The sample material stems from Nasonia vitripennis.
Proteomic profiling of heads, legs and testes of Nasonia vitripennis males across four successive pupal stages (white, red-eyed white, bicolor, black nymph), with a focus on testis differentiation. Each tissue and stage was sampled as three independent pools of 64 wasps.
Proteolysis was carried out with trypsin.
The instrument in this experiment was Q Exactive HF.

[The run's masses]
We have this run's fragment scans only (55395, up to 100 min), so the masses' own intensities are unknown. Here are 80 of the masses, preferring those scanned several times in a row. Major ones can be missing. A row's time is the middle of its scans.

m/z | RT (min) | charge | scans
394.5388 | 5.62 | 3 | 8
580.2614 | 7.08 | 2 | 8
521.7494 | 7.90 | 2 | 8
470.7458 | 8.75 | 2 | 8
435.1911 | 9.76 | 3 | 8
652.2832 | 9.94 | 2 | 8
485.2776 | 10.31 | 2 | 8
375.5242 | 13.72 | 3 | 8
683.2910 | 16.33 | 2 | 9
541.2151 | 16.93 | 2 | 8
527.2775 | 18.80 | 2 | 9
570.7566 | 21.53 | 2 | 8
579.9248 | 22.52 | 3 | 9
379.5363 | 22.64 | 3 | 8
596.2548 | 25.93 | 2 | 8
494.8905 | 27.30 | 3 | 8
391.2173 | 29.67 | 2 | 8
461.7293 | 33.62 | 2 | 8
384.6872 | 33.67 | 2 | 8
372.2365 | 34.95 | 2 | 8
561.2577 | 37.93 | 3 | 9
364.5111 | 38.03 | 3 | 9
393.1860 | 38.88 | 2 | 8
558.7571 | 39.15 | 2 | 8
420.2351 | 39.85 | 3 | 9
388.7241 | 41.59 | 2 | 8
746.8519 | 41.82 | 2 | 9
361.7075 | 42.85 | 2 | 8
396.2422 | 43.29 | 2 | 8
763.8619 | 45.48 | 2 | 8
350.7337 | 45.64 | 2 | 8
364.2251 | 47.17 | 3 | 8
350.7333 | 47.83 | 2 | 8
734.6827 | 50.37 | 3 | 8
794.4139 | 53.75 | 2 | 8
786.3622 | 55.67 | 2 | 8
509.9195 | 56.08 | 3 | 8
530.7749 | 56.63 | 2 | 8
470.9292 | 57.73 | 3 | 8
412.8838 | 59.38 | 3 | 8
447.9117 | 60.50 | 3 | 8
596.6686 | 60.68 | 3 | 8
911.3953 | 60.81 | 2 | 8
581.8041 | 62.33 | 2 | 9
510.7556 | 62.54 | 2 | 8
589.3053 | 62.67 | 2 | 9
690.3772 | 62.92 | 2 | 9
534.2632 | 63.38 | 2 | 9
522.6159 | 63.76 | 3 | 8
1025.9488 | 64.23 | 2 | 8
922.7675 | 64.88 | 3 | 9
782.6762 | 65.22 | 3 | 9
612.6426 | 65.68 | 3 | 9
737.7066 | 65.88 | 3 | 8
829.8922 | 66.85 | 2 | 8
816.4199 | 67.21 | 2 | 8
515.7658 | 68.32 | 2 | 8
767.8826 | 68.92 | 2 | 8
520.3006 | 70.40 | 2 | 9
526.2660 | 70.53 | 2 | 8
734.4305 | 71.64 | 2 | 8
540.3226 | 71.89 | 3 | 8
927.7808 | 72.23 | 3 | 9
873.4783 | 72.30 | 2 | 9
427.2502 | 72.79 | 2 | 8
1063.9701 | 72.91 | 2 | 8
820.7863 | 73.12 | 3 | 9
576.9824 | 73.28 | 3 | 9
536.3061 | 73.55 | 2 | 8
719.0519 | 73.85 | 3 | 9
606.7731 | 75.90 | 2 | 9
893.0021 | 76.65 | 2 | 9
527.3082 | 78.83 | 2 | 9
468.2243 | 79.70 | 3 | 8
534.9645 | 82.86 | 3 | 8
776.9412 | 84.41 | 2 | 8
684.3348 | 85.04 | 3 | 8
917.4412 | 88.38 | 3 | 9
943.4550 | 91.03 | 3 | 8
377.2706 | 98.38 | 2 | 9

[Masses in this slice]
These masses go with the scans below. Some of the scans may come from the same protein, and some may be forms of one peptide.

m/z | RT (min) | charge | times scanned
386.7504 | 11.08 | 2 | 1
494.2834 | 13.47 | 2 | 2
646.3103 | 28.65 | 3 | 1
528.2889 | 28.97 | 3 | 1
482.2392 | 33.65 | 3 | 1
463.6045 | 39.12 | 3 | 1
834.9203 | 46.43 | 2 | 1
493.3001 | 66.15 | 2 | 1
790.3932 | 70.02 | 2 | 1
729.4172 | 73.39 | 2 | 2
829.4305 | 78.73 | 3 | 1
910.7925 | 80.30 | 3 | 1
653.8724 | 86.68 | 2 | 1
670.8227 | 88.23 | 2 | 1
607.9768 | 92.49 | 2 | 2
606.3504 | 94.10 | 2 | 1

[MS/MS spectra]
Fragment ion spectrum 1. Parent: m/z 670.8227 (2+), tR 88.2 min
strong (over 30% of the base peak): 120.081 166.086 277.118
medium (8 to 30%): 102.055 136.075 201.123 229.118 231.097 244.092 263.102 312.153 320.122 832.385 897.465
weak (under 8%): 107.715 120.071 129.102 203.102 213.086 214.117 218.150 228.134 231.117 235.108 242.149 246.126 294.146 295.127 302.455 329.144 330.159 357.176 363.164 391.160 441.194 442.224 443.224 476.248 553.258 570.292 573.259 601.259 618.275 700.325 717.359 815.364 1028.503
Annotation: none
Peptide candidates: unidentified

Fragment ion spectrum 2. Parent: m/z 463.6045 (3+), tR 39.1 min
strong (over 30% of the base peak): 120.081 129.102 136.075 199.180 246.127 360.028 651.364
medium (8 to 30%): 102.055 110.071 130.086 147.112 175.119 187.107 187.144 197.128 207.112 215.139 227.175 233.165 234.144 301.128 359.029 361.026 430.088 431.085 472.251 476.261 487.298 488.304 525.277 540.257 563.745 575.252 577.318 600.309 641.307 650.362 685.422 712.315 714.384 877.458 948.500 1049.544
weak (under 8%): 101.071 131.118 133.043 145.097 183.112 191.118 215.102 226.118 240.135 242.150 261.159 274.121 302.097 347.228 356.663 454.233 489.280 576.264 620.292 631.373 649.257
Annotation: 147.11 is y1 +K, 877.46 is y8, 948.50 is y9 +A, 1049.54 is y10 +T, 525.28 is y10++, 227.18 is b2 +II, 129.10 is y1-H2O, 130.09 is y1-NH3, 199.18 is a2, 102.06 is imm(E)
Peptide candidates:
* IIITAGSLEESKK (0.90)
Looks chimeric with: RVSEQFTAM[Oxidation]FR, 3+, precursor 463.23. Ions: 175.12 is y1, 472.25 is b4, 540.26 is y4, 600.31 is b5, 641.31 is y5

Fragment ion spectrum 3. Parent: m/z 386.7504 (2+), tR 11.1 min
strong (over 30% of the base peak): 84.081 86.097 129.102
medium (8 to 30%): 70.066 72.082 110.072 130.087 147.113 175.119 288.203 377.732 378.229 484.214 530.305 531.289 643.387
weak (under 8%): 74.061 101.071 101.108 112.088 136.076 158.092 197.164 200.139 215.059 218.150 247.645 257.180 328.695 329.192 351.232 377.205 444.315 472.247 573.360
Annotation: 147.11 is y1 +K, 218.15 is y2 +A, 444.32 is y4 +IL, 573.36 is y5 +E, 351.23 is y6++ +K, 200.14 is b2 +AK, 129.10 is y1-H2O, 130.09 is y1-NH3, 84.08 is imm(K-NH3), 86.10 is imm(L/I), 101.11 is imm(K)
Peptide candidates:
* AKEILAK (0.85)
* something else (0.15)

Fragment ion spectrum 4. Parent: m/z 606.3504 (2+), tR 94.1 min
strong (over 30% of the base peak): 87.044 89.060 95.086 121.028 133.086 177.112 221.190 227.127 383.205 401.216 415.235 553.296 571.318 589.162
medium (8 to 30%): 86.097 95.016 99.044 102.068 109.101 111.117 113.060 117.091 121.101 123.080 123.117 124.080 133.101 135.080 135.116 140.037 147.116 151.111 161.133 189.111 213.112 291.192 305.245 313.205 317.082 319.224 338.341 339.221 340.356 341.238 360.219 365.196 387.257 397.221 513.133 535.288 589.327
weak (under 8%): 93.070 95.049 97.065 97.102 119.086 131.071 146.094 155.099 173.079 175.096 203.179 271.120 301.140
Annotation: none
Peptide candidates: not identified

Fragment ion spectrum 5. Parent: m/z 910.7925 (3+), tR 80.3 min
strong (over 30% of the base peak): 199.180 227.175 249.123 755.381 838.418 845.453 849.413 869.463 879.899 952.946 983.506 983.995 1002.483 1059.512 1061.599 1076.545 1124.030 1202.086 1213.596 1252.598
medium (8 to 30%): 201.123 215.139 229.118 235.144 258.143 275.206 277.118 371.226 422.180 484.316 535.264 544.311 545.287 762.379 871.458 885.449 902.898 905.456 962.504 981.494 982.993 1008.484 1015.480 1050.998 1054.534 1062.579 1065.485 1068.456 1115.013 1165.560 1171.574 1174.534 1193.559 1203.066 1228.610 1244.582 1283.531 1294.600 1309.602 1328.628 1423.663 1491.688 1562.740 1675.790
Annotation: 422.18 is y3 +SC[Carbamidomethyl]R, 535.26 is y4 +L, 762.38 is y6 +NI, 849.41 is y7 +S, 962.50 is y8 +L, 1076.55 is y9 +N, 1213.60 is y10 +H, 1328.63 is y11 +D, 1491.69 is y12 +Y, 1562.74 is y13 +A, 1675.79 is y14 +L, 838.42 is y14++, 952.95 is y16++ +ND, 1002.48 is y17++ +V, 1059.51 is y18++ +N, 1124.03 is y19++ +E, 1202.09 is y21++ +GV, 1252.60 is y22++ +T, 227.18 is b2 +LL, 484.32 is b5 +TGV, 1051.00 is y18-NH3++, 1115.01 is y19-H2O++, 1193.56 is y21-NH3++, 199.18 is a2, 201.12 is internal-LS, 215.14 is internal-LT, 229.12 is internal-VE, 258.14 is internal-TGV, 371.23 is internal-LTGV
Peptide candidates:
* LLTGVENVNDLAYDHNLSNILSC[Carbamidomethyl]R (0.99)

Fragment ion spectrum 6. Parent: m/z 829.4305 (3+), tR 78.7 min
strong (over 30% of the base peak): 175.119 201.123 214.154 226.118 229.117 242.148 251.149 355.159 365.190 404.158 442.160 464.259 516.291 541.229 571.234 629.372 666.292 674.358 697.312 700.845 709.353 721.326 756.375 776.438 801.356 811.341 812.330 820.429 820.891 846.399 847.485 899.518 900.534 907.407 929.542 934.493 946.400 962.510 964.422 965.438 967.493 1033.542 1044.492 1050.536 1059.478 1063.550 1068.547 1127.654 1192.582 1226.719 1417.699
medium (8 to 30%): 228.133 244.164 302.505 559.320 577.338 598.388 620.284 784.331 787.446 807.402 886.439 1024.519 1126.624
Annotation: 175.12 is y1 +R, 516.29 is y4 +NQV, 629.37 is y5 +I, 776.44 is y6 +F, 847.49 is y7 +A, 962.51 is y8 +D, 1063.55 is y9 +T, 1192.58 is y10 +E, 1417.70 is y12 +PQ, 709.35 is y12++, 251.15 is b2 +IH, 365.19 is b3 +N, 464.26 is b4 +V, 577.34 is b5 +L, 820.43 is b7 +NE, 967.49 is b8 +F, 1068.55 is b9 +T, 700.85 is y12-NH3++, 674.36 is b6-NH3, 1050.54 is b9-H2O, 846.40 is b15-H2O++, 226.12 is internal-PQ, 228.13 is internal-LN, 355.16 is internal-PQE, 571.23 is internal-PQETD
Peptide candidates:
* IHNVLNEFTPQETDAFINQVR at M+1 (0.90)

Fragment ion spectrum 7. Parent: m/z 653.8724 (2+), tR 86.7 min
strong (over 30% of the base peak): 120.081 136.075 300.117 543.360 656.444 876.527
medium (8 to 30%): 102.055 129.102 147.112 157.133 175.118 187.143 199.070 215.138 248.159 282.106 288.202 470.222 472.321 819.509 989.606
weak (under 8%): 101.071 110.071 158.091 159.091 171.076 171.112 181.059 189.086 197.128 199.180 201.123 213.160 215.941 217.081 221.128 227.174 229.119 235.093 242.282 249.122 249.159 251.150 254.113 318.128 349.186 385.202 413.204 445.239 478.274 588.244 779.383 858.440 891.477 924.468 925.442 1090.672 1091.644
Annotation: 175.12 is y1 +R, 288.20 is y2 +L, 472.32 is y4 +AL, 543.36 is y5 +A, 656.44 is y6 +L, 819.51 is y7 +Y, 876.53 is y8 +G, 989.61 is y9 +L, 1090.67 is y10 +T, 217.08 is b2 +ES, 318.13 is b3 +T, 158.09 is y1-NH3, 199.07 is b2-H2O, 300.12 is b3-H2O, 413.20 is b4-H2O, 470.22 is b5-H2O, 102.06 is a1, 189.09 is a2, 171.11 is internal-LG, 187.14 is internal-TL-CO, 197.13 is internal-TL-H2O, 199.18 is internal-LL-CO, 215.14 is internal-TL, 227.17 is internal-LL, 136.08 is imm(Y)
Peptide candidates:
* ESTLGYLAALLR (0.99)

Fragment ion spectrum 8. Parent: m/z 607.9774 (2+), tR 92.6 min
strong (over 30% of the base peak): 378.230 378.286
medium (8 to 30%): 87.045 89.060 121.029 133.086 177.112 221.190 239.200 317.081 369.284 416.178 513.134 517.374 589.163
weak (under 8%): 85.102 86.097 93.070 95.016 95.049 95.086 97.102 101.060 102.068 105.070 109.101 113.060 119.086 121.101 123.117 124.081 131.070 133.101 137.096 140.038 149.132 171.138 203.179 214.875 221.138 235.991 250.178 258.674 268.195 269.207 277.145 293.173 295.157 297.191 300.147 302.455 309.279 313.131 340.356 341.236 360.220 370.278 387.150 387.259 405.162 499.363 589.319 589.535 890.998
Annotation: none
Peptide candidates: not identified

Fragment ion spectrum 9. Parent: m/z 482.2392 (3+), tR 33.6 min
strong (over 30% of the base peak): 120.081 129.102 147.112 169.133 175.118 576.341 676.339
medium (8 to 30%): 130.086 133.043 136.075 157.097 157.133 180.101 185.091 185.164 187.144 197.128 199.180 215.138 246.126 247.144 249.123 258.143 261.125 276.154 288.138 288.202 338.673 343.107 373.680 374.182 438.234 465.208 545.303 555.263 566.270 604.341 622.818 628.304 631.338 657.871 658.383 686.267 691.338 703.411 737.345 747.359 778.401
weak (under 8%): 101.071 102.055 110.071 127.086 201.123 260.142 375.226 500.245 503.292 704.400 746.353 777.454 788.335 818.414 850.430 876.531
Annotation: none
Peptide candidates: unknown

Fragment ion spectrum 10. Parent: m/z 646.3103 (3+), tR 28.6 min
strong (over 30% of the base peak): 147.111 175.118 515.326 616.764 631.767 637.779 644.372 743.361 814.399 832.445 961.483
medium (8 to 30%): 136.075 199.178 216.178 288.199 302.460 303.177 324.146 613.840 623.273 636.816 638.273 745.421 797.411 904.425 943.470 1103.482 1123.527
Annotation: 175.12 is y1 +R, 303.18 is y2 +Q, 515.33 is y4 +IV, 644.37 is y5 +E, 745.42 is y6 +T, 832.45 is y7 +S, 961.48 is y8 +E, 743.36 is b6, 814.40 is b7 +A, 1103.48 is b9 +C[Carbamidomethyl]E, 943.47 is y8-H2O, 637.78 is b11-NH3++
Peptide candidates:
* LRETENAC[Carbamidomethyl]ESTEIVQR at M+2 (0.90)

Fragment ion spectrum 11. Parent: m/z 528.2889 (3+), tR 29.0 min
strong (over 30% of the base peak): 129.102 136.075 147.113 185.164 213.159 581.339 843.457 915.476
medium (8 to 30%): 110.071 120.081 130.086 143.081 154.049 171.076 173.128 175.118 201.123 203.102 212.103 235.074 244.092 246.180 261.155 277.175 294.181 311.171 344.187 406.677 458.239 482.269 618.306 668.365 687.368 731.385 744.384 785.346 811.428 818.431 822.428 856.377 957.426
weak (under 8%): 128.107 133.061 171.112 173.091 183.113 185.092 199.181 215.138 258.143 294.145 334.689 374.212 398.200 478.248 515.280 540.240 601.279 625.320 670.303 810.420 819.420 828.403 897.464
Annotation: 147.11 is y1 +K, 246.18 is y2 +V, 618.31 is y5 +QED, 731.39 is y6 +L, 818.43 is y7 +S, 915.48 is y8 +P, 458.24 is y8++, 143.08 is b2 +AA, 482.27 is b5 +KPN, 581.34 is b6 +V, 668.37 is b7 +S, 334.69 is b7++, 129.10 is y1-H2O, 130.09 is y1-NH3, 601.28 is y5-NH3, 897.46 is y8-H2O, 374.21 is b8-H2O++, 311.17 is internal-PNV, 398.20 is internal-PNVS, 670.30 is internal-PSLQED
Peptide candidates:
* AAKPNVSPSLQEDVK (0.90)

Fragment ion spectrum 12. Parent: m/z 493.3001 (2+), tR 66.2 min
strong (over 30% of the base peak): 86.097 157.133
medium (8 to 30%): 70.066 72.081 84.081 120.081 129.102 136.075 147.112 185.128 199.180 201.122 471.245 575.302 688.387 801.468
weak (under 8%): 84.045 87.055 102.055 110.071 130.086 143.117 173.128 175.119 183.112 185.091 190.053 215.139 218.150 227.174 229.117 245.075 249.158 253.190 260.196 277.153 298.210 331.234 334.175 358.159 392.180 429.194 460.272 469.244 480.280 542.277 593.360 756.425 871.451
Annotation: 147.11 is y1 +K, 218.15 is y2 +A, 331.23 is y3 +I, 460.27 is y4 +E, 575.30 is y5 +D, 688.39 is y6 +I, 801.47 is y7 +L, 185.13 is b2 +AL, 298.21 is b3 +L, 129.10 is y1-H2O, 130.09 is y1-NH3, 201.12 is y2-NH3, 157.13 is a2, 199.18 is internal-LL-CO, 227.17 is internal-LL, 229.12 is internal-ID, 245.08 is internal-DE, 358.16 is internal-IDE, 429.19 is internal-DEIA, 471.25 is internal-LIDE, 84.05 is imm(E-H2O), 84.08 is imm(K-NH3), 86.10 is imm(L/I), 102.06 is imm(E)
Peptide candidates:
* ALLIDEIAK (0.99)

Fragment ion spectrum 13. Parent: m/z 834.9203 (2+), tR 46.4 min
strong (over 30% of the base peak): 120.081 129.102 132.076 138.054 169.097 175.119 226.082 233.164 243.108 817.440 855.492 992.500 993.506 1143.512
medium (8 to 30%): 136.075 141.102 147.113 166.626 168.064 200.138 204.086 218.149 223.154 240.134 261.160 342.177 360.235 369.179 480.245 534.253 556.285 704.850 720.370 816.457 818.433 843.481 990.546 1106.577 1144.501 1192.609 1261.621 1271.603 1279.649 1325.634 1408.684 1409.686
Annotation: 175.12 is y1 +R, 360.24 is y3 +GK, 843.48 is y7, 990.55 is y8 +F, 1192.61 is y10 +SD, 1279.65 is y11 +S, 1408.68 is y12 +E, 704.85 is y12++, 261.16 is b2 +FL, 1261.62 is y11-H2O, 233.16 is a2, 120.08 is imm(F), 1409.69 is y12 M+1
Peptide candidates:
* FLESSDFQQNIGKR (0.99)

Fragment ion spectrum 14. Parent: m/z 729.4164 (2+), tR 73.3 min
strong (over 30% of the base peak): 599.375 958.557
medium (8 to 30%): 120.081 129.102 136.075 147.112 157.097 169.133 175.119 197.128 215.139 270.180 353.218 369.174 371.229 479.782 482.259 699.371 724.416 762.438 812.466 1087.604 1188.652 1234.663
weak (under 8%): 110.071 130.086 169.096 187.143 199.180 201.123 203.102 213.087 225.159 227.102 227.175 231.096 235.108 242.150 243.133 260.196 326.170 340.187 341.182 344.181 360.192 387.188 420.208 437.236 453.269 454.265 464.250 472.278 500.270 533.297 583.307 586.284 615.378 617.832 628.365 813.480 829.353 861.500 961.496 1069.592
Annotation: 147.11 is y1 +K, 260.20 is y2 +I, 599.38 is y5 +PEI, 762.44 is y6 +Y, 861.50 is y7 +V, 958.56 is y8 +P, 479.78 is y8++, 1087.60 is y9 +E, 1188.65 is y10 +T, 157.10 is b2 +GV, 270.18 is b3 +L, 371.23 is b4 +T, 500.27 is b5 +E, 130.09 is y1-NH3, 1069.59 is y9-H2O, 353.22 is b4-H2O, 482.26 is b5-H2O, 129.10 is a2, 472.28 is a5, 169.13 is internal-PV-CO, 187.14 is internal-LT-CO, 197.13 is internal-PV, 199.18 is internal-II-CO, 203.10 is internal-TE-CO, 213.09 is internal-TE-H2O, 215.14 is internal-LT, 227.10 is internal-EP, 227.18 is internal-II, 231.10 is internal-TE, 243.13 is internal-EI, 326.17 is internal-EPV, 340.19 is internal-PEI, 344.18 is internal-LTE, 360.19 is internal-PVY, 453.27 is internal-PEII, 586.28 is internal-PVYPE, 699.37 is internal-PVYPEI, 136.08 is imm(Y)
Peptide candidates:
* GVLTEPVYPEIIK (0.99)

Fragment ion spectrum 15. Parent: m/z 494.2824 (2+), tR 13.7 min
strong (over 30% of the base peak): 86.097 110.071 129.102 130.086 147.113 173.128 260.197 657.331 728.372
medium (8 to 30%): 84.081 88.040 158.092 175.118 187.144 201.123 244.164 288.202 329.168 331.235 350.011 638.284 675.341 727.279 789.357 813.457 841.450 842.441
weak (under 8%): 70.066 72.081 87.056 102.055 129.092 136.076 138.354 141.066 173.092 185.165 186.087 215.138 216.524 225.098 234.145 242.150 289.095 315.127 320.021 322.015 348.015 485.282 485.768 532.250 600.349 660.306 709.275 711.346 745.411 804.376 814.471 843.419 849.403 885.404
Annotation: none
Peptide candidates: no reliable match

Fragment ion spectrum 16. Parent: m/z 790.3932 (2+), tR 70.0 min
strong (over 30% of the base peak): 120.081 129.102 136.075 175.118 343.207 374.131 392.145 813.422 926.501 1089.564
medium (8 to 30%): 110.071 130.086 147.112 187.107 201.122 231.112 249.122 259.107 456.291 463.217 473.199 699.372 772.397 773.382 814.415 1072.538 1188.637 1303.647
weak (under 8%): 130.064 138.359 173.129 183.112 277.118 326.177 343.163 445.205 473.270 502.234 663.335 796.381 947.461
Annotation: 175.12 is y1 +R, 343.21 is y3 +PA, 456.29 is y4 +I, 699.37 is y6 +NE, 813.42 is y7 +N, 926.50 is y8 +L, 1089.56 is y9 +Y, 1188.64 is y10 +V, 1303.65 is y11 +D, 277.12 is b2 +EF, 392.15 is b3 +D, 326.18 is y3-NH3, 796.38 is y7-NH3, 1072.54 is y9-NH3, 259.11 is b2-H2O, 374.13 is b3-H2O, 473.20 is b4-H2O, 249.12 is a2, 120.08 is imm(F), 136.08 is imm(Y)
Peptide candidates:
* EFDVYLNNEIPAR (0.99)

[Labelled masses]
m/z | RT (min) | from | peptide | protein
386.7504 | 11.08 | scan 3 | AKEILAK | -
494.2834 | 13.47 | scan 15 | unknown | -
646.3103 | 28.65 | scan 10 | LRETENAC[Carbamidomethyl]ESTEIVQR at M+2 | MIF4G domain-containing protein (A0A7M7G537)
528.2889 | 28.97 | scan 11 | AAKPNVSPSLQEDVK | MIF4G domain-containing protein (A0A7M7G537)
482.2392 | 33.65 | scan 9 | unknown | -
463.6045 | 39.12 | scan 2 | IIITAGSLEESKK | Deoxyribonuclease TATDN1 (A0A7M7PWI0)
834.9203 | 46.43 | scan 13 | FLESSDFQQNIGKR | Serine/threonine protein phosphatase 2A regulatory subunit (A0A7M7QXB1)
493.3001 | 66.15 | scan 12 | ALLIDEIAK | MIF4G domain-containing protein (A0A7M7G537)
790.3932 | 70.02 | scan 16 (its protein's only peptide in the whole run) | EFDVYLNNEIPAR | Uncharacterized protein (A0A7M7G3E1) (rests on one peptide)
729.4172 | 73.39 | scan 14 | GVLTEPVYPEIIK | Serine/threonine protein phosphatase 2A regulatory subunit (A0A7M7QXB1)
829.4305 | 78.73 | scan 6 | IHNVLNEFTPQETDAFINQVR at M+1 | MIF4G domain-containing protein (A0A7M7G537)
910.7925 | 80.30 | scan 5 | LLTGVENVNDLAYDHNLSNILSC[Carbamidomethyl]R | Ubiquitin conjugation factor E4 B (A0A7M7H8F2)
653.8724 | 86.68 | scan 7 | ESTLGYLAALLR | Ubiquitin conjugation factor E4 B (A0A7M7H8F2)
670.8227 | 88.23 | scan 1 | unknown | -
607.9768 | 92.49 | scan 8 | unknown | -
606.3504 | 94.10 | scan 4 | unknown | -

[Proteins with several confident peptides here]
- Scans 5 and 7: 2 peptides of Ubiquitin conjugation factor E4 B (100118546, A0A7M7H8F2). These scans cover residues 509-520 and 710-733 of its 1166 residues.
- Scans 6, 10, 11 and 12: 4 peptides of MIF4G domain-containing protein (100114497, A0A7M7G537). These scans cover residues 172-180, 387-417 and 479-499 of its 710 residues.
- Scans 13 and 14: 2 peptides of Serine/threonine protein phosphatase 2A regulatory subunit (A0A7M7QXB1). These scans cover residues 99-111 and 155-168 of its 476 residues.